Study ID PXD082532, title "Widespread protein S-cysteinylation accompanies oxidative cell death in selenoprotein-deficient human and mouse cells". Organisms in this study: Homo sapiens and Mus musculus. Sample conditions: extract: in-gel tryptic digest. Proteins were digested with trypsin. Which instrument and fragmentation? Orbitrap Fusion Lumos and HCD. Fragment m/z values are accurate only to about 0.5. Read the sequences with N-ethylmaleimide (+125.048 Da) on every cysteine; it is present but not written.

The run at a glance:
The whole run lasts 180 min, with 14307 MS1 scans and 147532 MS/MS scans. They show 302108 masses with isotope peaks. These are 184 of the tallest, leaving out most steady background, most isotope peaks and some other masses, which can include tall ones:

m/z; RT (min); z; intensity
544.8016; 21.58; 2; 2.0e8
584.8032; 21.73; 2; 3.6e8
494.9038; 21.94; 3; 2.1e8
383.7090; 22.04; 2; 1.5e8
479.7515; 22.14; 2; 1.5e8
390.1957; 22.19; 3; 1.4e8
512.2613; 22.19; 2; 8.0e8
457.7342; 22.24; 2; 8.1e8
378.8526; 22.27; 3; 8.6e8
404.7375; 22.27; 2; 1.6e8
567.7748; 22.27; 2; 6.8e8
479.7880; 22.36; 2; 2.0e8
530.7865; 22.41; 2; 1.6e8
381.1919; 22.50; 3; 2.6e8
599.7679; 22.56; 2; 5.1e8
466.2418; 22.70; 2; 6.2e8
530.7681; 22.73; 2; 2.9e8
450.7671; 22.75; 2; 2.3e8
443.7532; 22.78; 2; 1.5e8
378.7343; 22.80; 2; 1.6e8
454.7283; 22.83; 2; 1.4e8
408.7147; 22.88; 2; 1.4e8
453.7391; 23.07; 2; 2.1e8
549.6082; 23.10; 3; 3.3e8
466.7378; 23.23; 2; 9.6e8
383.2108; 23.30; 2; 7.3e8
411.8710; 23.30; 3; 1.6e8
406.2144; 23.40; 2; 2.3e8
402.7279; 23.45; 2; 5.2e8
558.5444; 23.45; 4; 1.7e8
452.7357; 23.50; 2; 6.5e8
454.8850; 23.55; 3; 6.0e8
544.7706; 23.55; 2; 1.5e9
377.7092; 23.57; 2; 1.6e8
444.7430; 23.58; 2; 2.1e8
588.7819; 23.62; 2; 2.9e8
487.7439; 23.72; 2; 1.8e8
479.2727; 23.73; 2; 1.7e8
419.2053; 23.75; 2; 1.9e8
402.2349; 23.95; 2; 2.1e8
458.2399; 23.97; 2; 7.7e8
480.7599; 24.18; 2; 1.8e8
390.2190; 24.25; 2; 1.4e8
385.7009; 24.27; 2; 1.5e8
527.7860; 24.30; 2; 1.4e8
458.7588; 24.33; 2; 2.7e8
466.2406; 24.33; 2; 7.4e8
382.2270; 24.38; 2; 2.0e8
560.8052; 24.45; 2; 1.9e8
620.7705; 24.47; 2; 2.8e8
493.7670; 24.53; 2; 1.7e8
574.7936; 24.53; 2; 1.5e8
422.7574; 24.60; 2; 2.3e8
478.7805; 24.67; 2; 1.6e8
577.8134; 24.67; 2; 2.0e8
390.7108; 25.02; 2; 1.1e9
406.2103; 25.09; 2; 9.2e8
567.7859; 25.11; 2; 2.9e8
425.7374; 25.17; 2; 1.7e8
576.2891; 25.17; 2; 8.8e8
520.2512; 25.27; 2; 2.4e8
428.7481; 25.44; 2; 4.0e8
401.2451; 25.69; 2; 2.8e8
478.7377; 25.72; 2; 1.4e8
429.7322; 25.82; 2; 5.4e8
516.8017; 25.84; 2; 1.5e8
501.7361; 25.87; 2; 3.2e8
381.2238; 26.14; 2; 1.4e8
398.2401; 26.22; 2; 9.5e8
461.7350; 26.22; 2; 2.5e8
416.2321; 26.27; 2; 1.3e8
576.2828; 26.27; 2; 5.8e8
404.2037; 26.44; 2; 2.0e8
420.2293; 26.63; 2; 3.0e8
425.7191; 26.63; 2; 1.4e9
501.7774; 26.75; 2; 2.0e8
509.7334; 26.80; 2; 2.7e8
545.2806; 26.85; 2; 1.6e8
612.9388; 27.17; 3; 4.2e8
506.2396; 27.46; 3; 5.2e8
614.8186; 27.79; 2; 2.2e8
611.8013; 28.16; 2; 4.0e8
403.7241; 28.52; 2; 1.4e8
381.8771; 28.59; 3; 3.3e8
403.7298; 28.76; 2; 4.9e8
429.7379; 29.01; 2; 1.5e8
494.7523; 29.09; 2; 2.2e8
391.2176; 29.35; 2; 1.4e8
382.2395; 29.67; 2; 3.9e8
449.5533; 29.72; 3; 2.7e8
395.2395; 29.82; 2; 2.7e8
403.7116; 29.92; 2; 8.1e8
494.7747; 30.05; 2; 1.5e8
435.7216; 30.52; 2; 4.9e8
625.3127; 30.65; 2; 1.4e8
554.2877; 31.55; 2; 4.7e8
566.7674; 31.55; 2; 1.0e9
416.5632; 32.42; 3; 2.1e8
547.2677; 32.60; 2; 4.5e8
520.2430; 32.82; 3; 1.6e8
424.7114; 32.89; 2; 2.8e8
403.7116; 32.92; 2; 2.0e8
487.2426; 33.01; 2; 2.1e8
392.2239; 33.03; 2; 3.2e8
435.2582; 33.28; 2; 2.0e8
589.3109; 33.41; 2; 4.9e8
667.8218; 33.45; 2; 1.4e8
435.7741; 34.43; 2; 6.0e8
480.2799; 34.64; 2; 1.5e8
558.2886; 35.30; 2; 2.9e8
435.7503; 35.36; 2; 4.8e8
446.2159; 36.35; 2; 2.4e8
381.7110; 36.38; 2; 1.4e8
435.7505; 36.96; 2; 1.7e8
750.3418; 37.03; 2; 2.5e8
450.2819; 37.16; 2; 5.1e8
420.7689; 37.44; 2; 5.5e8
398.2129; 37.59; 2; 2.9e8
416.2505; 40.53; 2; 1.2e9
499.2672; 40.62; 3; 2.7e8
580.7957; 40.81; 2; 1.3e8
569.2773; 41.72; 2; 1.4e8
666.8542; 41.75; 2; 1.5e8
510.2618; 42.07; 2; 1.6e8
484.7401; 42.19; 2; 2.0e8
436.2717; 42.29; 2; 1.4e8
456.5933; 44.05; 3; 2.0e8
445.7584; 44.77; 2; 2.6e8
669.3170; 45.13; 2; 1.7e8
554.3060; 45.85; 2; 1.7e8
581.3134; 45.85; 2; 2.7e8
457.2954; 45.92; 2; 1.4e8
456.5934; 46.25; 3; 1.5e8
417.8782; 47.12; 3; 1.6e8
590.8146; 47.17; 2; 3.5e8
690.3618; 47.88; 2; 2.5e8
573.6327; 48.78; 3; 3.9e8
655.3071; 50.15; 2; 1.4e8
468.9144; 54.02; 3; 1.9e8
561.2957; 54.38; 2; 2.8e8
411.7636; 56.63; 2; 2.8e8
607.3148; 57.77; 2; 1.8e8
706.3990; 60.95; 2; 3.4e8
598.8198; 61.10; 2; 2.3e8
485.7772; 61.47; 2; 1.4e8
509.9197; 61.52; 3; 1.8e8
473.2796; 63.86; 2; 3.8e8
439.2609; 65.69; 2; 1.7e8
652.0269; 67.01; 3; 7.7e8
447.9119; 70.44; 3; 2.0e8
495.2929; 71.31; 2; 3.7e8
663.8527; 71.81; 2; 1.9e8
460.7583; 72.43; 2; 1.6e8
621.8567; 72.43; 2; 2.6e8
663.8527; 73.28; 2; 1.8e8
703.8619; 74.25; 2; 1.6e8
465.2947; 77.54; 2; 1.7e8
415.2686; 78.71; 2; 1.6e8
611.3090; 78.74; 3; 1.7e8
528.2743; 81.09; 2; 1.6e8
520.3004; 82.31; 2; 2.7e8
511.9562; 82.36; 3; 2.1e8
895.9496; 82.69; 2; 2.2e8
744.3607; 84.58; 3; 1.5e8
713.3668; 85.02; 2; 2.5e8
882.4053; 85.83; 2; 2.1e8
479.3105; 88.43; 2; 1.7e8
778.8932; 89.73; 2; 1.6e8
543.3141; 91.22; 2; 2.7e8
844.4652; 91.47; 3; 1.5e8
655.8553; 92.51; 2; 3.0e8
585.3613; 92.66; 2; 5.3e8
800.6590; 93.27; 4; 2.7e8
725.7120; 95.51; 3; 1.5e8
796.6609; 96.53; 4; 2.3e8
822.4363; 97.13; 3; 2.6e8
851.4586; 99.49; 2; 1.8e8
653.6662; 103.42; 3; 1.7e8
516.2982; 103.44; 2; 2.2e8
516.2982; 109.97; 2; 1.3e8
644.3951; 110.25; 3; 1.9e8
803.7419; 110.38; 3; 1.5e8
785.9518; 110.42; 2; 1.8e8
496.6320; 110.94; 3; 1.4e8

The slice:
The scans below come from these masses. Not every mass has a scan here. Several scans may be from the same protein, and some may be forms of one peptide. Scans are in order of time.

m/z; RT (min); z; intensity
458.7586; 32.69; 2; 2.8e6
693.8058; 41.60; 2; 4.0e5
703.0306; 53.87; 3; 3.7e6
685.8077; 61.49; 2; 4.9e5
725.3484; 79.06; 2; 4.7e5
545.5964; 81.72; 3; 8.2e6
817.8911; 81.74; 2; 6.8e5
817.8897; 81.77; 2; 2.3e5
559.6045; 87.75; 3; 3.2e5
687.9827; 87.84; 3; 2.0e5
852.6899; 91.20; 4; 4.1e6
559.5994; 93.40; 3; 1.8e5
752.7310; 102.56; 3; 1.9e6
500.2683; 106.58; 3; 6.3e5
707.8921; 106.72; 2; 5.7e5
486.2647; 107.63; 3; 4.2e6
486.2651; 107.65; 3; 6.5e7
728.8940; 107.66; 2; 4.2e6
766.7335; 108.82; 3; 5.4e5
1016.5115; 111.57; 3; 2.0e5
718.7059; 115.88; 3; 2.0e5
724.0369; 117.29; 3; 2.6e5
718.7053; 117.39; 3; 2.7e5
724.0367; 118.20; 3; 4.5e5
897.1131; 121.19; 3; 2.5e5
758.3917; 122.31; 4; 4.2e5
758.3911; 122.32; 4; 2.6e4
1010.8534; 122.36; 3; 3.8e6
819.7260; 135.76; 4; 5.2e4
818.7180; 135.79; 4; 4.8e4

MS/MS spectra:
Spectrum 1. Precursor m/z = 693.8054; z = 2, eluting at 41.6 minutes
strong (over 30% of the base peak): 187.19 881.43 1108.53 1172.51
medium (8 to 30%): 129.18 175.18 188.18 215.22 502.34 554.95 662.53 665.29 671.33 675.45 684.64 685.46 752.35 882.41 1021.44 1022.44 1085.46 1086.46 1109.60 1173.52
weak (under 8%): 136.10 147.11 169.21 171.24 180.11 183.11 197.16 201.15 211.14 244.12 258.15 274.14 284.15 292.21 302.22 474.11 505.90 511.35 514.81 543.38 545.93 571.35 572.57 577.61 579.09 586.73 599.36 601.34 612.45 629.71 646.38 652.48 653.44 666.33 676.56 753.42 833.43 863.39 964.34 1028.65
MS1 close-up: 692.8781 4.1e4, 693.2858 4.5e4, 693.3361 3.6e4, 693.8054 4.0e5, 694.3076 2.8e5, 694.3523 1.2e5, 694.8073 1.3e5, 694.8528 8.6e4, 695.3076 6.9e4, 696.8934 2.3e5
Proposed sequence: TLSGM[Oxidation]ESYCVR
Confidence in the match: almost certain, 99%
From: T-complex protein 1 subunit delta (CCT4, P50991, Homo sapiens)
Identified fragments: 136.10 [imm(Y)]; 175.18 [y1]; 187.19 [a2]; 197.16 [b2-H2O]; 215.22 [b2]; 284.15 [b3-H2O]; 302.22 [b3]; 502.34 [y3]; 514.81 [y7²⁺]; 543.38 [y8²⁺]; 665.29 [y4]; 666.33 [y4 M+1]; 684.64 [precursor-H2O²⁺]; 752.35 [y5]; 753.42 [y5 M+1]; 863.39 [y6-H2O]; 881.43 [y6]; 882.41 [y6 M+1]; 1085.46 [y8]; 1086.46 [y8 M+1]; 1172.51 [y9]; 1173.52 [y9 M+1]

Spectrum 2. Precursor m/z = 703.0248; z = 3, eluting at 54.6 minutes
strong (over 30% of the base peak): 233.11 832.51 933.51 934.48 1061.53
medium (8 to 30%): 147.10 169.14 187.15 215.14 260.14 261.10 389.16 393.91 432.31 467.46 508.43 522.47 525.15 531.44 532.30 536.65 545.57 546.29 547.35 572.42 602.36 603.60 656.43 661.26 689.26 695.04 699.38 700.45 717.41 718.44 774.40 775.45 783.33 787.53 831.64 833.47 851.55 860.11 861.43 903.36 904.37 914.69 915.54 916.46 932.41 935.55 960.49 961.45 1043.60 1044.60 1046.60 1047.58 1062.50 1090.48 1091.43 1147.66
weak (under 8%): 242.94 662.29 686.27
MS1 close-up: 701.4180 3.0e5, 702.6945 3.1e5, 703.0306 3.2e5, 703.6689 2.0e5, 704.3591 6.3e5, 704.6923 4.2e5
Proposed sequence: M[Oxidation]IQDGKGDVTITN[Deamidated]DGATILK
Confidence in the match: highly likely, 95%
From: T-complex protein 1 subunit delta (CCT4, P50991, Homo sapiens)
Identified fragments: 147.10 [y1]; 187.15 [y3²⁺]; 233.11 [a2]; 260.14 [y2]; 261.10 [b2]; 389.16 [b3]; 467.46 [y9²⁺]; 531.44 [b10²⁺]; 602.36 [y6]; 689.26 [b6]; 699.38 [y7-H2O]; 700.45 [y7-NH3]; 717.41 [y7]; 718.44 [y7 M+1]; 774.40 [y15²⁺]; 832.51 [y8]; 833.47 [y8 M+1]; 860.11 [y17²⁺]; 861.43 [b8]; 933.51 [y9]; 934.48 [y9 M+1]; 960.49 [b9]; 961.45 [b9 M+1]; 1046.60 [y10]; 1047.58 [y10 M+1]; 1061.53 [b10]; 1062.50 [b10 M+1]; 1147.66 [y11]

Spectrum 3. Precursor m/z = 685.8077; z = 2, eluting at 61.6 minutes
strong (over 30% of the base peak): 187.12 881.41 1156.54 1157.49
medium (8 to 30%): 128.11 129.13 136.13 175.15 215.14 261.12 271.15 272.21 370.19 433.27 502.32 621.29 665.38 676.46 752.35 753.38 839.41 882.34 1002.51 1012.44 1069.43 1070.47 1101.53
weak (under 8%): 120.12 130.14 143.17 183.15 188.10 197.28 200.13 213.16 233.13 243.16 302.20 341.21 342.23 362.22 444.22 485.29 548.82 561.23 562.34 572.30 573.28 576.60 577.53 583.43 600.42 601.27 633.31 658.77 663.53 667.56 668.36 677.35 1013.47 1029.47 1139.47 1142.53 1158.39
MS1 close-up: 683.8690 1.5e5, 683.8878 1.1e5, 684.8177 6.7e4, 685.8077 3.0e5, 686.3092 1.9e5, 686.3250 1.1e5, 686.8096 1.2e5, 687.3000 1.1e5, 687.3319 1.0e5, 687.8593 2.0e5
Relative to scan 1, this peptide measures about 16.00 Da lighter. Recurring here: that scan's b2, b3, y1, y3, y4, y5 and y6. Moved by the same mass: scan 1's y8 to 1069.43, y9 to 1156.54.
Proposed sequence: TLSGMESYCVR
Confidence in the match: almost certain, 99%
From: T-complex protein 1 subunit delta (CCT4, P50991, Homo sapiens)
Identified fragments: 136.13 [imm(Y)]; 175.15 [y1]; 187.12 [a2]; 197.28 [b2-H2O]; 215.14 [b2]; 302.20 [b3]; 341.21 [b4-H2O]; 342.23 [b4-NH3]; 485.29 [y3-NH3]; 502.32 [y3]; 665.38 [y4]; 752.35 [y5]; 753.38 [y5 M+1]; 881.41 [y6]; 882.34 [y6 M+1]; 1012.44 [y7]; 1013.47 [y7 M+1]; 1069.43 [y8]; 1070.47 [y8 M+1]; 1139.47 [y9-NH3]; 1156.54 [y9]; 1157.49 [y9 M+1]

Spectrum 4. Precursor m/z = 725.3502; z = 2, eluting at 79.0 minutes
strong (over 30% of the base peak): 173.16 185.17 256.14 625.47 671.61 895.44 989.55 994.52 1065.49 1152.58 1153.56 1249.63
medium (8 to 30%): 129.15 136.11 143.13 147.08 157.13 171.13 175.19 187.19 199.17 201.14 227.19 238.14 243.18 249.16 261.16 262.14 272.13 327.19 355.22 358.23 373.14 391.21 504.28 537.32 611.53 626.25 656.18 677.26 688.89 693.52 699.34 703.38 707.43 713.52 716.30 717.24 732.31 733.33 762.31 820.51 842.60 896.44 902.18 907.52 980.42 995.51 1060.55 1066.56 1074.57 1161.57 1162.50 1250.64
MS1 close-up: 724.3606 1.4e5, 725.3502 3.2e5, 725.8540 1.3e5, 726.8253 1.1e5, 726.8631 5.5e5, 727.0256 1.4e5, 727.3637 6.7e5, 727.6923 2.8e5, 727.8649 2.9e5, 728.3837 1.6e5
Proposed sequence: SLPSAVYCIEDK
Confidence in the match: almost certain, 99%
From: U4/U6.U5 tri-snRNP-associated protein 1 (SART1, O43290, Homo sapiens)
Identified fragments: 129.15 [y1-H2O]; 136.11 [imm(Y)]; 147.08 [y1]; 173.16 [a2]; 201.14 [b2]; 262.14 [y2]; 391.21 [y3]; 504.28 [y4]; 537.32 [b6-H2O]; 625.47 [y10²⁺]; 716.30 [precursor-H2O²⁺]; 732.31 [y5]; 895.44 [y6]; 896.44 [y6 M+1]; 994.52 [y7]; 995.51 [y7 M+1]; 1065.49 [y8]; 1066.56 [y8 M+1]; 1152.58 [y9]; 1153.56 [y9 M+1]; 1249.63 [y10]; 1250.64 [y10 M+1]

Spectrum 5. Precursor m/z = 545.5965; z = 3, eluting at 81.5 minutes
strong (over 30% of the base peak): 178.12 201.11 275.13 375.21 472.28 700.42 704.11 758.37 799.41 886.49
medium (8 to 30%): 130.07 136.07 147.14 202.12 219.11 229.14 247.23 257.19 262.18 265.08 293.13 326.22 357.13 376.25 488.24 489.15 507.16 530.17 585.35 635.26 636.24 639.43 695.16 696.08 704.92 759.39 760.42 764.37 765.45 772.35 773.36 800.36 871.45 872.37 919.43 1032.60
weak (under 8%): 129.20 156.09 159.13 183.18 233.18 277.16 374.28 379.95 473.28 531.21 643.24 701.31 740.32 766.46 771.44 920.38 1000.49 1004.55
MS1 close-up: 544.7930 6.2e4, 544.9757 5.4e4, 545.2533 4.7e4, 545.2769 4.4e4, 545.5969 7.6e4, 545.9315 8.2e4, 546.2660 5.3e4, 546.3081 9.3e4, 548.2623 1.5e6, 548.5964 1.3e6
Proposed sequence: DIEREDIEFICK
Confidence in the match: almost certain, 99%
From: T-complex protein 1 subunit delta (CCT4, P50991, Homo sapiens)
Identified fragments: 129.20 [y1-H2O]; 130.07 [y1-NH3]; 147.14 [y1]; 201.11 [a2]; 229.14 [b2]; 357.13 [y2-H2O]; 375.21 [y2]; 376.25 [y2 M+1]; 379.95 [b6²⁺]; 488.24 [y3]; 635.26 [y4]; 636.24 [y4 M+1]; 639.43 [y9²⁺]; 643.24 [b5]; 704.11 [y10²⁺]; 740.32 [b6-H2O]; 758.37 [b6]; 759.39 [b6 M+1]; 764.37 [y5]; 765.45 [y5 M+1]; 871.45 [b7]; 872.37 [b7 M+1]; 1000.49 [b8]

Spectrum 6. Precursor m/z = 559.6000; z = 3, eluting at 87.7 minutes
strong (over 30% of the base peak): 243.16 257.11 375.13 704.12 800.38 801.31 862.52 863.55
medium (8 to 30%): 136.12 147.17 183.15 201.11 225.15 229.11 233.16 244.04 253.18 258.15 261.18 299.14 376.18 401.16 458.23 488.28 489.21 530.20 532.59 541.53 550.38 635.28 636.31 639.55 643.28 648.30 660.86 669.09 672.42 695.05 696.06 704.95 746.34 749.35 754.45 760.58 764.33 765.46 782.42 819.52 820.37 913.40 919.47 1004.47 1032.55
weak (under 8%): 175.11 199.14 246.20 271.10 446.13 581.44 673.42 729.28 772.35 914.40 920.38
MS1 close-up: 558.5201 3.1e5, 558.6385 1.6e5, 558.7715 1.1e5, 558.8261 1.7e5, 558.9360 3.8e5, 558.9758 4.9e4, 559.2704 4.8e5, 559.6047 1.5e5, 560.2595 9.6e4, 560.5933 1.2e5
Relative to scan 5, the neutral mass is about 42.01 Da heavier. The peaks in common include scan 5's y1, y2, y3, y4, y5, y9²⁺ and y10²⁺. Shifted by that mass, divided by the ion's charge: that scan's b2 to 271.10, b6 to 800.38, b6²⁺ to 401.16, b7 to 913.40.
Proposed sequence: [Acetyl]-DIEREDIEFICK
Confidence in the match: highly likely, 85%
From: T-complex protein 1 subunit delta (CCT4, P50991, Homo sapiens)
Identified fragments: 147.17 [y1]; 243.16 [a2]; 253.18 [b2-H2O]; 271.10 [b2]; 375.13 [y2]; 376.18 [y2 M+1]; 401.16 [b6²⁺]; 488.28 [y3]; 635.28 [y4]; 639.55 [y9²⁺]; 704.12 [y10²⁺]; 746.34 [y5-H2O]; 760.58 [y11²⁺]; 764.33 [y5]; 772.35 [a6]; 800.38 [b6]; 801.31 [b6 M+1]; 913.40 [b7]; 914.40 [b7 M+1]

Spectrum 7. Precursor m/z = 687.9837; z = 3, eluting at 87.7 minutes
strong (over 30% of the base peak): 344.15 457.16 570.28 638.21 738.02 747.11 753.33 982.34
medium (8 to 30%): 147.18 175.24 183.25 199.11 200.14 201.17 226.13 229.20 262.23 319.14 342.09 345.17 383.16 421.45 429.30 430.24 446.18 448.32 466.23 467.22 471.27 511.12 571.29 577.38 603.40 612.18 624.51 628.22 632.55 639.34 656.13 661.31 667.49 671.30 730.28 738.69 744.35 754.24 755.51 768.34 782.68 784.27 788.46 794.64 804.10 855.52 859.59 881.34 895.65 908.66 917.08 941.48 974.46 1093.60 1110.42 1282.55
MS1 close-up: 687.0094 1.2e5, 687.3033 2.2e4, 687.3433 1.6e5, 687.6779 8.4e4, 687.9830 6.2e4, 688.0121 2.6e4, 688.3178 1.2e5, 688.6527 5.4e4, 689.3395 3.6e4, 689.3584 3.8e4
Proposed sequence: [Acetyl]-ADDLLPLGDQTQDGDFGSR
Confidence in the match: highly likely, 85%
From: U4/U6.U5 tri-snRNP-associated protein 1 (SART1, O43290, Homo sapiens)
Identified fragments: 175.24 [y1]; 201.17 [a2]; 229.20 [b2 or b4²⁺]; 262.23 [y2]; 319.14 [y3]; 344.15 [b3]; 457.16 [b4]; 466.23 [y4]; 570.28 [b5]; 571.29 [b5 M+1]; 638.21 [y6]; 639.34 [y6 M+1]; 738.02 [y14-H2O²⁺]; 747.11 [y14²⁺]; 753.33 [y7]; 754.24 [y7 M+1]; 881.34 [y8]; 982.34 [y9]; 1110.42 [y10]; 1282.55 [y12]

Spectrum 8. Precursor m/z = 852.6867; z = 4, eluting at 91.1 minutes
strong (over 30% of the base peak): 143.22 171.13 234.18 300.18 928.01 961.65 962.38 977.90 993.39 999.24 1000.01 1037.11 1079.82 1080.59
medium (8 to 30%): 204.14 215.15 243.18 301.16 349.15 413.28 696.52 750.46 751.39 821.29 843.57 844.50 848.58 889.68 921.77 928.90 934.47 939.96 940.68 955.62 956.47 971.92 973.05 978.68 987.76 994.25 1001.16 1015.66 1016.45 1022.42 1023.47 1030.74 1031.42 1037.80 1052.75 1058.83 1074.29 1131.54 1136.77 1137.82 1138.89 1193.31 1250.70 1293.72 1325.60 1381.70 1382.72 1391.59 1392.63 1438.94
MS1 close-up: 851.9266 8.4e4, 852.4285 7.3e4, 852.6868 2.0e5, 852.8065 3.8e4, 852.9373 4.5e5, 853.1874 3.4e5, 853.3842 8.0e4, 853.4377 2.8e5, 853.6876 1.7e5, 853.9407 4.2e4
Proposed sequence: GIEILTDM[Oxidation]SRPVELSDRETLLNSATTSLN[Deamidated]SK
Confidence in the match: less likely, 35%
Runners-up: GIEILTDM[Oxidation]SRPVELSDRETLLN[Deamidated]SATTSLNSK (less likely, 5%)
Same sequence; the site is what is uncertain.
From: T-complex protein 1 subunit delta (CCT4, P50991, Homo sapiens), if the peptide is right
Identified fragments (top candidate): 143.22 [a2]; 171.13 [b2]; 234.18 [y2]; 300.18 [b3]; 349.15 [y3]; 413.28 [b4]; 751.39 [y7]; 848.58 [precursor-H2O⁴⁺]; 928.01 [y25³⁺]; 961.65 [y26³⁺]; 999.24 [y27³⁺]; 1023.47 [y10]; 1037.11 [y28³⁺]; 1079.82 [b19²⁺ or y29³⁺]; 1136.77 [b20²⁺]; 1138.89 [y21²⁺]; 1193.31 [b21²⁺]; 1293.72 [b23²⁺]; 1391.59 [y25²⁺]

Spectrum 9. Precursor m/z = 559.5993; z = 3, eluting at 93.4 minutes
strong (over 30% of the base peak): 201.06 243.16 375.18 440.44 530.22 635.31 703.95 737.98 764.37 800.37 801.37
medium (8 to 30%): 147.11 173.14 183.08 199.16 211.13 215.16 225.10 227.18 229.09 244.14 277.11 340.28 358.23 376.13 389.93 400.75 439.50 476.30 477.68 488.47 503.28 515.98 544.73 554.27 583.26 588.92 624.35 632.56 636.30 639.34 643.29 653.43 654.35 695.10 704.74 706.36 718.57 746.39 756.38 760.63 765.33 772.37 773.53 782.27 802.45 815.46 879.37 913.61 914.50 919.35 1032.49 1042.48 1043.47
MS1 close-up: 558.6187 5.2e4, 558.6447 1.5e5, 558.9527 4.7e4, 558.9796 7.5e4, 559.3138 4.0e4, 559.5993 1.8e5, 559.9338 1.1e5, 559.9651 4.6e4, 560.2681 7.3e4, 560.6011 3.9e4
The same precursor as scan 6, but 6 min later. Recurring here: scan 6's b6²⁺, y1, y2, y4, y5, y9²⁺, y10²⁺ and y11²⁺.
Proposed sequence: [Acetyl]-DIEREDIEFICK
Confidence in the match: more likely than not, 70%
From: T-complex protein 1 subunit delta (CCT4, P50991, Homo sapiens), if the peptide is right
Identified fragments: 147.11 [y1]; 243.16 [a2]; 375.18 [y2]; 376.13 [y2 M+1]; 400.75 [b6²⁺]; 439.50 [y6²⁺]; 635.31 [y4]; 636.30 [y4 M+1]; 639.34 [y9²⁺]; 703.95 [y10²⁺]; 746.39 [y5-H2O]; 760.63 [y11²⁺]; 764.37 [y5]; 765.33 [y5 M+1]; 800.37 [b6]; 801.37 [b6 M+1]; 1042.48 [b8]; 1043.47 [b8 M+1]

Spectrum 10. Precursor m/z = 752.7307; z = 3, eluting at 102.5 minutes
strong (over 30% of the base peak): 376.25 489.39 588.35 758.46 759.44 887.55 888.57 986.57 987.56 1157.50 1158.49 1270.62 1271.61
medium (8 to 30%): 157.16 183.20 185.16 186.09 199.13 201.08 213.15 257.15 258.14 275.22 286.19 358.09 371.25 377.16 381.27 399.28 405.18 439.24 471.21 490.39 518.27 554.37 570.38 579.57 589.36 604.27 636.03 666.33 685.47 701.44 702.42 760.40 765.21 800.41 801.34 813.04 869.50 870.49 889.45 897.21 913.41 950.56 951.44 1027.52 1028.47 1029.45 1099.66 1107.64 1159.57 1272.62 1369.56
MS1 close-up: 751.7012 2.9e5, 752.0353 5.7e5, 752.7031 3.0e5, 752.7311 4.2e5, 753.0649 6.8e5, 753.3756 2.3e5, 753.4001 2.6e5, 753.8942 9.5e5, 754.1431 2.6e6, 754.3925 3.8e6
Proposed sequence: KLGGTIDDCELVEGLVLTQK
Confidence in the match: almost certain, 99%
From: T-complex protein 1 subunit delta (CCT4, P50991, Homo sapiens)
Identified fragments: 257.15 [y2-H2O]; 275.22 [y2]; 376.25 [y3]; 377.16 [y3 M+1]; 439.24 [b5-H2O]; 489.39 [y4]; 579.57 [b10²⁺]; 588.35 [y5]; 589.36 [y5 M+1]; 636.03 [b11²⁺]; 685.47 [b7 or b12²⁺]; 701.44 [y6]; 702.42 [y6 M+1]; 758.46 [y7]; 759.44 [y7 M+1]; 800.41 [b8]; 801.34 [b8 M+1]; 869.50 [y8-H2O]; 887.55 [y8]; 888.57 [y8 M+1]; 951.44 [y16²⁺]; 986.57 [y9]; 987.56 [y9 M+1]; 1028.47 [b9]; 1029.45 [b9 M+1]; 1099.66 [y10]; 1157.50 [b10]; 1270.62 [b11]; 1271.61 [b11 M+1]; 1369.56 [b12]

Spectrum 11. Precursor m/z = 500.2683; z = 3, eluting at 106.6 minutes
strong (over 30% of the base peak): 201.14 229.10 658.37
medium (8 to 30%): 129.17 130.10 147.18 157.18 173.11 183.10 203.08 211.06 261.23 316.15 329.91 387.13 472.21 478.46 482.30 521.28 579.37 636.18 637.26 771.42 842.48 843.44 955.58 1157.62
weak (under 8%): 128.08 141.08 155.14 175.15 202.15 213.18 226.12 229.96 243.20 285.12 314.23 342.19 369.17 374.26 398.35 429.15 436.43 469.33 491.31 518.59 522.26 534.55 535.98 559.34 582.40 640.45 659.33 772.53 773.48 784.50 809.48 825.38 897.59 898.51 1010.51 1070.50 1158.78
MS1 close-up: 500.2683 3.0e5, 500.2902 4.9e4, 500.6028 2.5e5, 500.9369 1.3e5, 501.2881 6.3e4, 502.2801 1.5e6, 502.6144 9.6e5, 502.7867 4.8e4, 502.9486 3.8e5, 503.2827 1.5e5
Proposed sequence: [Acetyl]-DALSDLALHFLNK
Confidence in the match: more likely than not, 80%
From: T-complex protein 1 subunit delta (CCT4, P50991, Homo sapiens), if the peptide is right
Identified fragments: 129.17 [y1-H2O]; 130.10 [a1 or y1-NH3]; 147.18 [y1]; 201.14 [a2]; 211.06 [b2-H2O]; 229.10 [b2]; 243.20 [y2-H2O]; 261.23 [y2]; 314.23 [a3]; 329.91 [y5²⁺]; 342.19 [b3]; 374.26 [y3]; 429.15 [b4]; 478.46 [y8²⁺]; 521.28 [y4]; 522.26 [y4 M+1]; 535.98 [y9²⁺]; 579.37 [y10²⁺]; 636.18 [y11²⁺]; 640.45 [y5-H2O]; 658.37 [y5]; 659.33 [y5 M+1]; 771.42 [y6]; 772.53 [y6 M+1]; 842.48 [y7]; 843.44 [y7 M+1]; 955.58 [y8]; 1070.50 [y9]; 1157.62 [y10]; 1158.78 [y10 M+1]

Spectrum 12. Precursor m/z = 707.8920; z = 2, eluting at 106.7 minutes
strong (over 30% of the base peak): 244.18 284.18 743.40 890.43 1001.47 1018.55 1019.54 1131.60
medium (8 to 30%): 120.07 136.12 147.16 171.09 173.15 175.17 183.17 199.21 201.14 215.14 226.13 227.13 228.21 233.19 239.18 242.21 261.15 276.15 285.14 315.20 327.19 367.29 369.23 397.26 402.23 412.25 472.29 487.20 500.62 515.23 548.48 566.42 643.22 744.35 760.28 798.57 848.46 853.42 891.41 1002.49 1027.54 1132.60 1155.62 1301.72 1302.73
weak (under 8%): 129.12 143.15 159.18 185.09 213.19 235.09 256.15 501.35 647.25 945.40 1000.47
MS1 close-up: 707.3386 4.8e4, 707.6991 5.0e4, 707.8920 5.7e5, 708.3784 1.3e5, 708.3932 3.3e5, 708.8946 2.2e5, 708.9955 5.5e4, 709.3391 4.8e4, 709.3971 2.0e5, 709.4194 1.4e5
Proposed sequence: IGLIQFCLSAPK
Confidence in the match: almost certain, 99%
From: T-complex protein 1 subunit delta (CCT4, P50991, Homo sapiens)
Identified fragments: 120.07 [imm(F)]; 129.12 [y1-H2O]; 143.15 [a2]; 147.16 [y1]; 171.09 [b2]; 226.13 [y2-H2O]; 227.13 [y2-NH3]; 244.18 [y2]; 256.15 [a3]; 284.18 [b3]; 315.20 [y3]; 369.23 [a4]; 397.26 [b4]; 402.23 [y4]; 515.23 [y5]; 566.42 [y9²⁺]; 743.40 [y6]; 744.35 [y6 M+1]; 890.43 [y7]; 891.41 [y7 M+1]; 1000.47 [y8-H2O]; 1001.47 [y8-NH3]; 1002.49 [y8-NH3 M+1]; 1018.55 [y8]; 1019.54 [y8 M+1]; 1131.60 [y9]; 1132.60 [y9 M+1]; 1301.72 [y11]; 1302.73 [y11 M+1]

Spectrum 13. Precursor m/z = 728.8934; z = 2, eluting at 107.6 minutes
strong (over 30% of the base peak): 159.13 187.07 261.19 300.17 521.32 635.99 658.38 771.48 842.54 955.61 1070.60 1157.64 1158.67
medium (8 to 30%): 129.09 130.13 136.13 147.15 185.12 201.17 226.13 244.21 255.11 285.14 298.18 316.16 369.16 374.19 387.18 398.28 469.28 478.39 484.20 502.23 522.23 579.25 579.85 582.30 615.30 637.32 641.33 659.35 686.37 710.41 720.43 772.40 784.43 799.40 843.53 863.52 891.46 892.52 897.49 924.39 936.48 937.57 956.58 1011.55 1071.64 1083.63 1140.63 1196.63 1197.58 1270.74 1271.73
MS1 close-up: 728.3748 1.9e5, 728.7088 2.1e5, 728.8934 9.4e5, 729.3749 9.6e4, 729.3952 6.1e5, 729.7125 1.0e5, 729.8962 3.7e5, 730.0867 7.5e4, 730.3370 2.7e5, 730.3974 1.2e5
Proposed sequence: DALSDLALHFLNK
Confidence in the match: almost certain, 99%
From: T-complex protein 1 subunit delta (CCT4, P50991, Homo sapiens)
Identified fragments: 129.09 [y1-H2O]; 147.15 [y1]; 159.13 [a2]; 187.07 [b2]; 261.19 [y2]; 300.17 [b3]; 369.16 [b4-H2O]; 374.19 [y3]; 387.18 [b4]; 478.39 [y8²⁺]; 484.20 [b5-H2O]; 502.23 [b5]; 521.32 [y4]; 522.23 [y4 M+1]; 579.25 [y10²⁺]; 615.30 [b6]; 635.99 [y11²⁺]; 641.33 [y5-NH3]; 658.38 [y5]; 659.35 [y5 M+1]; 686.37 [b7]; 771.48 [y6]; 772.40 [y6 M+1]; 799.40 [b8]; 842.54 [y7]; 843.53 [y7 M+1]; 936.48 [b9]; 937.57 [b9 M+1]; 955.61 [y8]; 956.58 [y8 M+1]; 1070.60 [y9]; 1071.64 [y9 M+1]; 1083.63 [b10]; 1140.63 [y10-NH3]; 1157.64 [y10]; 1158.67 [y10 M+1]; 1196.63 [b11]; 1197.58 [b11 M+1]; 1270.74 [y11]; 1271.73 [y11 M+1]

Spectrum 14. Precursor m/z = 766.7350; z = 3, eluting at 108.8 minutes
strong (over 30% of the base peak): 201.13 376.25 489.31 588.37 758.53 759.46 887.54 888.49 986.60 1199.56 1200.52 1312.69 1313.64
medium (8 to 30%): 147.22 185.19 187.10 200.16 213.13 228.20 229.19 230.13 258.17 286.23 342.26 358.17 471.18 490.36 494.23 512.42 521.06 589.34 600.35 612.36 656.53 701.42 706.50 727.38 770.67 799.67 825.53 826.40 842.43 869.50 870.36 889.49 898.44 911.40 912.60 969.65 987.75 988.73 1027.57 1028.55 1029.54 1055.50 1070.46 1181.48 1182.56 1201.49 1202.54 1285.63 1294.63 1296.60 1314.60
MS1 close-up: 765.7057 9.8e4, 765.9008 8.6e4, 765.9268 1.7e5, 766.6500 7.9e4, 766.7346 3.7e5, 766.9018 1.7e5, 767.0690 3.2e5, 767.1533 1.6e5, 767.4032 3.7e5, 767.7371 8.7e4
Proposed sequence: not identified

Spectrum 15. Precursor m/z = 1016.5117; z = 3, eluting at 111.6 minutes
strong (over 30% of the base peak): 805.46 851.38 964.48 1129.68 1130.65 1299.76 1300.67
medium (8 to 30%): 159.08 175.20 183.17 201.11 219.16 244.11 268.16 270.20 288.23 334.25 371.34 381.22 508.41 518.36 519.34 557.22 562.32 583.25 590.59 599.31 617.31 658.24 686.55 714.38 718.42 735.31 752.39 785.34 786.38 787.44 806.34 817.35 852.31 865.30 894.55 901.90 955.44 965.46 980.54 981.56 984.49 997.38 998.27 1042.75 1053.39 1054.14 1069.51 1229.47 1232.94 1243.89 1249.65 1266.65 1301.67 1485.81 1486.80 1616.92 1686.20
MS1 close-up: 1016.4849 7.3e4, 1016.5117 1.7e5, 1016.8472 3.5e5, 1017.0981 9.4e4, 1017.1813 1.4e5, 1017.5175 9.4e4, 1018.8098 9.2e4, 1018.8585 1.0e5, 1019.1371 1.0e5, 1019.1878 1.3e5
Proposed sequence: AFADAM[Oxidation]EVIPSTLAENAGLN[Deamidated]PISTVTELR
Confidence in the match: more likely than not, 80%
Runners-up: AFADAM[Oxidation]EVIPSTLAEN[Deamidated]AGLNPISTVTELR (less likely, 15%)
Same sequence; the site is what is uncertain.
From: T-complex protein 1 subunit delta (CCT4, P50991, Homo sapiens)
Identified fragments (top candidate): 175.20 [y1]; 201.11 [b2-H2O]; 219.16 [b2]; 270.20 [y2-H2O]; 288.23 [y2]; 508.41 [y9²⁺]; 518.36 [y4]; 599.31 [y5-H2O]; 617.31 [y5]; 686.55 [y13²⁺]; 718.42 [y6]; 752.39 [b7]; 787.44 [y7-H2O]; 805.46 [y7]; 806.34 [y7 M+1]; 851.38 [b8]; 852.31 [b8 M+1]; 964.48 [b9]; 965.46 [b9 M+1]; 1042.75 [y20²⁺]; 1130.65 [y10]; 1249.65 [b12]; 1485.81 [y14]; 1486.80 [y14 M+1]

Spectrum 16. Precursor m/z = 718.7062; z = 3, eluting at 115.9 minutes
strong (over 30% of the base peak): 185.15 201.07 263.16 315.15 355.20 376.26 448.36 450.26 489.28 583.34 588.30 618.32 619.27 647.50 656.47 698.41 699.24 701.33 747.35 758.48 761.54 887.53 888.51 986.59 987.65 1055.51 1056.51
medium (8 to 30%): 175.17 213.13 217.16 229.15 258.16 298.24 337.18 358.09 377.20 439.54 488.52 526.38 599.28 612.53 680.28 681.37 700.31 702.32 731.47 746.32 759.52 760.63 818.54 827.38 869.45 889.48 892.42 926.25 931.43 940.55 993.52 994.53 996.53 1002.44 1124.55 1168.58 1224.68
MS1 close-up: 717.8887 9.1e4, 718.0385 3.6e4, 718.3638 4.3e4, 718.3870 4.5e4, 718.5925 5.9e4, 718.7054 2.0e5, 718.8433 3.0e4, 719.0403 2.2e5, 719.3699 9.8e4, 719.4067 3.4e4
Against scan 10, the neutral mass is about 102.07 Da lighter. Shared peaks include scan 10's y3, y4, y5, y6, y7, y8 and y9. Shifted by that mass: that scan's b8 to 698.41 (b7 here), b10 to 1055.51 (b9 here), b11 to 1168.58 (b10 here).
Proposed sequence: [Delta:H(2)C(2)]-LGGTIDDCELVEGLVLTQK
Confidence in the match: more likely than not, 75%
From: T-complex protein 1 subunit delta (CCT4, P50991, Homo sapiens), if the peptide is right
Identified fragments: 258.16 [y2-NH3]; 337.18 [b4-H2O]; 355.20 [b4]; 376.26 [y3]; 377.20 [y3 M+1]; 450.26 [b5-H2O]; 489.28 [y4]; 583.34 [b6]; 588.30 [y5]; 680.28 [b7-H2O]; 698.41 [b7]; 701.33 [y6]; 702.32 [y6 M+1]; 758.48 [y7]; 759.52 [y7 M+1]; 869.45 [y8-H2O]; 887.53 [y8]; 888.51 [y8 M+1]; 931.43 [b17-H2O²⁺]; 940.55 [b17²⁺]; 986.59 [y9]; 987.65 [y9 M+1]; 1055.51 [b9]; 1056.51 [b9 M+1]; 1168.58 [b10]

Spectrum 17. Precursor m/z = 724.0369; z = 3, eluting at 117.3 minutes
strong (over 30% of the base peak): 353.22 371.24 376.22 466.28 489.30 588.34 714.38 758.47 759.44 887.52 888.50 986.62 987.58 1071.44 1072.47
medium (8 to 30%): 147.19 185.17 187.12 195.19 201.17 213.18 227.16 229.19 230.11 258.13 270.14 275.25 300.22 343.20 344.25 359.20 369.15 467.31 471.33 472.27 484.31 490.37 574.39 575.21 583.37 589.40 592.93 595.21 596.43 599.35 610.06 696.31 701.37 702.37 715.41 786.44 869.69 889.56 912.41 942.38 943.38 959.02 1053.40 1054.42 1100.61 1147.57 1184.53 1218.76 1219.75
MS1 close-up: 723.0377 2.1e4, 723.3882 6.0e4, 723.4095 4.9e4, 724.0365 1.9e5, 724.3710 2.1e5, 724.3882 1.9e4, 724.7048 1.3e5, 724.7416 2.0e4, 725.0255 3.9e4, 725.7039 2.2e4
Compared with scan 10, the neutral mass is about 86.08 Da lighter. Recurring here: scan 10's y2, y3, y4, y5, y6, y7, y8 and y9. Moved by the same mass, divided by the ion's charge: that scan's b8 to 714.38 (b7 here), b9 to 942.38 (b8 here), b10 to 1071.44 (b9 here), b11 to 1184.53 (b10 here), b11²⁺ to 592.93 (b10²⁺ here).
Proposed sequence: [Acetyl]-LGGTIDDCELVEGLVLTQK
Confidence in the match: more likely than not, 75%
From: T-complex protein 1 subunit delta (CCT4, P50991, Homo sapiens), if the peptide is right
Identified fragments: 147.19 [y1]; 185.17 [a2]; 195.19 [b2-H2O]; 213.18 [b2]; 258.13 [y2-NH3]; 270.14 [b3]; 275.25 [y2]; 343.20 [a4]; 353.22 [b4-H2O]; 359.20 [y3-NH3]; 371.24 [b4]; 376.22 [y3]; 466.28 [b5-H2O]; 467.31 [b5-H2O M+1]; 471.33 [y4-H2O]; 484.31 [b5]; 489.30 [y4]; 490.37 [y4 M+1]; 588.34 [y5]; 589.40 [y5 M+1]; 592.93 [b10²⁺]; 599.35 [b6]; 696.31 [b7-H2O]; 701.37 [y6]; 702.37 [y6 M+1]; 714.38 [b7]; 715.41 [b7 M+1]; 758.47 [y7]; 759.44 [y7 M+1]; 786.44 [y13²⁺]; 887.52 [y8]; 888.50 [y8 M+1]; 942.38 [b8]; 986.62 [y9]; 987.58 [y9 M+1]; 1053.40 [b9-H2O]; 1071.44 [b9]; 1072.47 [b9 M+1]; 1184.53 [b10]

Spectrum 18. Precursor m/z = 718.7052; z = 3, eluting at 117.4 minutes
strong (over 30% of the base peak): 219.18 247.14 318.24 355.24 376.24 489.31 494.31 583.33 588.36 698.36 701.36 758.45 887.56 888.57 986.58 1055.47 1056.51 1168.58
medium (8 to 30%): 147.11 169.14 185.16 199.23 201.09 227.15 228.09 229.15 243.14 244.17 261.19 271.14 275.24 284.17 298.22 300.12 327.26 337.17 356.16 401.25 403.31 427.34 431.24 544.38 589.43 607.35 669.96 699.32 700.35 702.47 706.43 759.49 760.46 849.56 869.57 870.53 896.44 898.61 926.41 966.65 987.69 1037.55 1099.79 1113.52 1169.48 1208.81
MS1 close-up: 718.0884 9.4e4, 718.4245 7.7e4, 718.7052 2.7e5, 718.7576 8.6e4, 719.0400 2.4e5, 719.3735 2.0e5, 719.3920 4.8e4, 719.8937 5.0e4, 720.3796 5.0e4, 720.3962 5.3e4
Against scan 10, this peptide measures about 102.08 Da lighter. The peaks in common include scan 10's y3, y4, y5, y6, y7, y8, y9 and y10. Moved by the same mass: scan 10's b8 to 698.36 (b7 here), b9 to 926.41 (b8 here), b10 to 1055.47 (b9 here), b11 to 1168.58 (b10 here).
Proposed sequence: [Delta:H(2)C(2)]-LGGTIDDCELVEGLVLTQK
Confidence in the match: about even, 60%
From: T-complex protein 1 subunit delta (CCT4, P50991, Homo sapiens), if the peptide is right
Identified fragments: 147.11 [y1]; 169.14 [a2]; 275.24 [y2]; 327.26 [a4]; 337.17 [b4-H2O]; 355.24 [b4]; 376.24 [y3]; 489.31 [y4]; 583.33 [b6]; 588.36 [y5]; 698.36 [b7]; 699.32 [b7 M+1]; 701.36 [y6]; 702.47 [y6 M+1]; 758.45 [y7]; 759.49 [y7 M+1]; 869.57 [y8-H2O]; 887.56 [y8]; 888.57 [y8 M+1]; 926.41 [b8]; 986.58 [y9]; 1055.47 [b9]; 1056.51 [b9 M+1]; 1099.79 [y10]; 1168.58 [b10]; 1169.48 [b10 M+1]

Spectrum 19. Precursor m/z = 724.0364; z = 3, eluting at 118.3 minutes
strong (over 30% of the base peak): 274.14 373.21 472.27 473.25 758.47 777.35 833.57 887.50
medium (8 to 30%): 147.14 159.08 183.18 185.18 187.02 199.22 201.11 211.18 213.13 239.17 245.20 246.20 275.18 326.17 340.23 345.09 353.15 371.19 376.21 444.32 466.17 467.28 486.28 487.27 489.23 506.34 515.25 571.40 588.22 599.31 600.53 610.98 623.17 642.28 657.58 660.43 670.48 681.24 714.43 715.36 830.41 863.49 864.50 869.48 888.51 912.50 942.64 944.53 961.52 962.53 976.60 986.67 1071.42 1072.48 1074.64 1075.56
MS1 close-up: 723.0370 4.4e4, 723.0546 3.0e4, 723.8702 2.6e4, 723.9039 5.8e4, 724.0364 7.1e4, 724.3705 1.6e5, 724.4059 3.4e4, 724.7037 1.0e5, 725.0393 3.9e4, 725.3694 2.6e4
Relative to scan 10, the neutral mass is about 86.08 Da lighter. The peaks in common include that scan's y2, y3, y4, y5, y7, y8 and y9. Shifted by that mass: scan 10's b8 to 714.43 (b7 here), b10 to 1071.42 (b9 here).
Proposed sequence: [Acetyl]-LGGTIDDCELVEGLVLTQK
Confidence in the match: more likely than not, 80%
From: T-complex protein 1 subunit delta (CCT4, P50991, Homo sapiens), if the peptide is right
Identified fragments: 147.14 [y1]; 185.18 [a2]; 213.13 [b2]; 245.20 [y4²⁺]; 275.18 [y2]; 353.15 [b4-H2O]; 371.19 [b4]; 376.21 [y3]; 444.32 [y8²⁺]; 489.23 [y4]; 588.22 [y5]; 599.31 [b6]; 642.28 [b11²⁺]; 714.43 [b7]; 758.47 [y7]; 777.35 [y13-H2O²⁺]; 869.48 [y8-H2O]; 887.50 [y8]; 888.51 [y8 M+1]; 986.67 [y9]; 1071.42 [b9]; 1072.48 [b9 M+1]

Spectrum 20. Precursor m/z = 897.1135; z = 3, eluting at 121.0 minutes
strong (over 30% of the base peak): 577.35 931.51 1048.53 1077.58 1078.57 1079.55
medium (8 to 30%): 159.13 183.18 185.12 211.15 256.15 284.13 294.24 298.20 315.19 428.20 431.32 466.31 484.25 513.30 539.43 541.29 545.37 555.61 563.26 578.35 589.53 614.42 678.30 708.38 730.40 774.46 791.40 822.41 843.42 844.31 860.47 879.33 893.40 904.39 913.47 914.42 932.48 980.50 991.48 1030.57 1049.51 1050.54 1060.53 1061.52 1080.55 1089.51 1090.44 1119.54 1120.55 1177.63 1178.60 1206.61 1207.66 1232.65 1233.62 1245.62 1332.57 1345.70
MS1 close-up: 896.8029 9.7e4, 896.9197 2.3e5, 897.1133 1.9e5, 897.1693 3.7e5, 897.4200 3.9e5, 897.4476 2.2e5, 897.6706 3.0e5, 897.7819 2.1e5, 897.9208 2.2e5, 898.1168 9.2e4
Proposed sequence: AQDIEAGDGTTSVVIIAGSLLDSCTK
Confidence in the match: highly likely, 90%
From: T-complex protein 1 subunit delta (CCT4, P50991, Homo sapiens)
Identified fragments: 183.18 [b2-NH3]; 298.20 [b3-NH3]; 315.19 [b3]; 428.20 [b4]; 563.26 [y4]; 614.42 [b13-H2O²⁺]; 678.30 [y5]; 791.40 [y6]; 893.40 [b19²⁺]; 904.39 [y7]; 991.48 [y8]; 1030.57 [y9-H2O]; 1048.53 [y9]; 1049.51 [y9 M+1]; 1119.54 [y10]; 1120.55 [y10 M+1]; 1232.65 [y11]; 1233.62 [y11 M+1]; 1245.62 [b13 or y24²⁺]; 1345.70 [y12]

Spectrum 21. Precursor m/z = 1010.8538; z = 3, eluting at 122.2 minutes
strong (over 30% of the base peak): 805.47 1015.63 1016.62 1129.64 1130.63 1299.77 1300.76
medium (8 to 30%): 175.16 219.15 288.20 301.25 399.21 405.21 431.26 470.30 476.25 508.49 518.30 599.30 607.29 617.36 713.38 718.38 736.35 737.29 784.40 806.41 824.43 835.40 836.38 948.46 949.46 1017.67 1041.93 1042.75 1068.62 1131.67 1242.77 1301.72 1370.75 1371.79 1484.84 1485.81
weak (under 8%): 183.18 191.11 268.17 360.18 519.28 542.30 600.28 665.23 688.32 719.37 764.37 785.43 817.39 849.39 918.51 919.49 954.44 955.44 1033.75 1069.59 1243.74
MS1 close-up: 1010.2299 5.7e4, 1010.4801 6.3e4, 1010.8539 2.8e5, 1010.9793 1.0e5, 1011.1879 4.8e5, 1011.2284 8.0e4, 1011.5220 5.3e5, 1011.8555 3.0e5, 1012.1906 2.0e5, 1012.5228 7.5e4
Proposed sequence: AFADAMEVIPSTLAENAGLNPISTVTELR
Confidence in the match: almost certain, 99%
From: T-complex protein 1 subunit delta (CCT4, P50991, Homo sapiens)
Identified fragments: 175.16 [y1]; 191.11 [a2]; 219.15 [b2]; 288.20 [y2]; 399.21 [y3-H2O]; 405.21 [b4]; 476.25 [b5]; 508.49 [y9²⁺]; 518.30 [y4]; 519.28 [y4 M+1]; 599.30 [y5-H2O]; 600.28 [y5-H2O M+1]; 607.29 [b6]; 617.36 [y5]; 718.38 [y6]; 719.37 [y6 M+1]; 736.35 [b7]; 737.29 [b7 M+1]; 805.47 [y7]; 806.41 [y7 M+1]; 817.39 [b8-H2O]; 835.40 [b8]; 836.38 [b8 M+1]; 918.51 [y8]; 948.46 [b9]; 949.46 [b9 M+1]; 1015.63 [y9]; 1016.62 [y9 M+1]; 1041.93 [y20²⁺]; 1129.64 [y10]; 1130.63 [y10 M+1]; 1242.77 [y11]; 1243.74 [y11 M+1]; 1299.77 [y12]; 1300.76 [y12 M+1]; 1370.75 [y13]; 1371.79 [y13 M+1]; 1484.84 [y14]; 1485.81 [y14 M+1]

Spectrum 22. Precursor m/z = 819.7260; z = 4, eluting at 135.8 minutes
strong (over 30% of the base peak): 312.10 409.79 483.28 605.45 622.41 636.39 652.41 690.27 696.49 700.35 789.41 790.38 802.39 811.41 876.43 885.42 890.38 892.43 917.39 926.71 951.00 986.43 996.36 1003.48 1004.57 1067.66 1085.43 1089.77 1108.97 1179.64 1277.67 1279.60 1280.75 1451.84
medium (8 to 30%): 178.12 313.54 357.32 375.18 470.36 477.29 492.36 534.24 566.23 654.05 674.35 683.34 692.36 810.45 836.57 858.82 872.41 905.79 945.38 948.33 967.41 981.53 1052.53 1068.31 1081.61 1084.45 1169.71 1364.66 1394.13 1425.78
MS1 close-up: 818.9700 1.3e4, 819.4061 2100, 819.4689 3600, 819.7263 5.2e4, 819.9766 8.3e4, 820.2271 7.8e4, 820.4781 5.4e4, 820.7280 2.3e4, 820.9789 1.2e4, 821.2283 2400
Proposed sequence: [Delta:H(2)C(2)]-KGGISNILEELVVQPLLVSVSALTLATETVR
Confidence in the match: less likely, 30%
From: T-complex protein 1 subunit delta (CCT4, P50991, Homo sapiens), if the peptide is right
Identified fragments: 357.32 [y3-H2O]; 375.18 [y3]; 534.24 [b10²⁺]; 566.23 [b6-NH3]; 605.45 [y5]; 674.35 [y13²⁺]; 696.49 [b7]; 789.41 [y7]; 802.39 [b15²⁺]; 858.82 [b16²⁺]; 872.41 [y8-H2O]; 885.42 [y17²⁺]; 890.38 [y8]; 1003.48 [y9]; 1067.66 [b10]; 1169.71 [y22²⁺]; 1279.60 [b12]

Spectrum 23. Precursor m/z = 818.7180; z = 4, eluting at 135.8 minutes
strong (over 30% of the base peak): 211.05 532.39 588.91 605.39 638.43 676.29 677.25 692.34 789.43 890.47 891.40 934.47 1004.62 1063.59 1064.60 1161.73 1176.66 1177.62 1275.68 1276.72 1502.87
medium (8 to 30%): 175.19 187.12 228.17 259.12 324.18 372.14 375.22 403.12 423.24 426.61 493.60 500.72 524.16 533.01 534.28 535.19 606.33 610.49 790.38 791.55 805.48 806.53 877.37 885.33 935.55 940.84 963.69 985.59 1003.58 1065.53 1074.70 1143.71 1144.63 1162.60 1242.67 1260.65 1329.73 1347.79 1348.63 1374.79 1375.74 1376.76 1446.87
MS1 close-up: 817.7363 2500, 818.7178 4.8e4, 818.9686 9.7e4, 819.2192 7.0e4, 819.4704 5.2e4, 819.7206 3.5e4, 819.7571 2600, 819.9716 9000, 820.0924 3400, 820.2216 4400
Proposed sequence: no reliable match

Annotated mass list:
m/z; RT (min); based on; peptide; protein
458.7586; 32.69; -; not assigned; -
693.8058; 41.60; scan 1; TLSGM[Oxidation]ESYCVR; CCT4
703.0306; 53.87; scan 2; M[Oxidation]IQDGKGDVTITN[Deamidated]DGATILK; CCT4
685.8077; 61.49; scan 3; TLSGMESYCVR; CCT4
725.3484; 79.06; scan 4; SLPSAVYCIEDK; SART1
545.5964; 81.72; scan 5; DIEREDIEFICK; CCT4
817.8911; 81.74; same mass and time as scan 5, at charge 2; DIEREDIEFICK; CCT4
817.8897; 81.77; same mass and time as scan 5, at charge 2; DIEREDIEFICK; CCT4
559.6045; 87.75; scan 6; [Acetyl]-DIEREDIEFICK; CCT4
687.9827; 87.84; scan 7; [Acetyl]-ADDLLPLGDQTQDGDFGSR; SART1
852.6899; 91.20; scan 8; GIEILTDM[Oxidation]SRPVELSDRETLLNSATTSLN[Deamidated]SK (only a guess); CCT4, if the peptide is right
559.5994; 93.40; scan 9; [Acetyl]-DIEREDIEFICK (uncertain); CCT4, if the peptide is right
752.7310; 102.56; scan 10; KLGGTIDDCELVEGLVLTQK; CCT4
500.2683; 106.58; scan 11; [Acetyl]-DALSDLALHFLNK (uncertain); CCT4, if the peptide is right
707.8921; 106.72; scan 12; IGLIQFCLSAPK; CCT4
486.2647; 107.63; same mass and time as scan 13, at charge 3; DALSDLALHFLNK; CCT4
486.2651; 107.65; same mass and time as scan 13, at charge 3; DALSDLALHFLNK; CCT4
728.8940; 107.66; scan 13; DALSDLALHFLNK; CCT4
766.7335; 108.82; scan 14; not assigned; -
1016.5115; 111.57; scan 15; AFADAM[Oxidation]EVIPSTLAENAGLN[Deamidated]PISTVTELR (site uncertain); CCT4
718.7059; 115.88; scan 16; [Delta:H(2)C(2)]-LGGTIDDCELVEGLVLTQK (uncertain); CCT4, if the peptide is right
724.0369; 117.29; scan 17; [Acetyl]-LGGTIDDCELVEGLVLTQK (uncertain); CCT4, if the peptide is right
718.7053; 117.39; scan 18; [Delta:H(2)C(2)]-LGGTIDDCELVEGLVLTQK (uncertain); CCT4, if the peptide is right
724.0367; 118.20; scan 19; [Acetyl]-LGGTIDDCELVEGLVLTQK (uncertain); CCT4, if the peptide is right
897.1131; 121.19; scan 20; AQDIEAGDGTTSVVIIAGSLLDSCTK; CCT4
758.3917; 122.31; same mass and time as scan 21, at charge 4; AFADAMEVIPSTLAENAGLNPISTVTELR; CCT4
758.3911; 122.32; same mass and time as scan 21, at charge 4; AFADAMEVIPSTLAENAGLNPISTVTELR; CCT4
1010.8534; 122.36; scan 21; AFADAMEVIPSTLAENAGLNPISTVTELR; CCT4
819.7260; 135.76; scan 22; [Delta:H(2)C(2)]-KGGISNILEELVVQPLLVSVSALTLATETVR (only a guess); CCT4, if the peptide is right
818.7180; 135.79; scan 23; not assigned; -

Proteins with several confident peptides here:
- Scans 1, 2, 3, 5, 6, 10, 12, 13, 15, 20 and 21: 8 peptides of T-complex protein 1 subunit delta (CCT4, P50991, Homo sapiens). These scans cover residues 60-79, 97-122, 213-232, 246-257, 307-319, 327-338 and 442-481 of its 539 residues. Scans 8, 9, 11, 16, 17, 18, 19 and 22 may belong here too.
- Scans 4 and 7: 2 peptides of U4/U6.U5 tri-snRNP-associated protein 1 (SART1, O43290, Homo sapiens). These scans cover residues 420-438 and 667-678 of its 800 residues.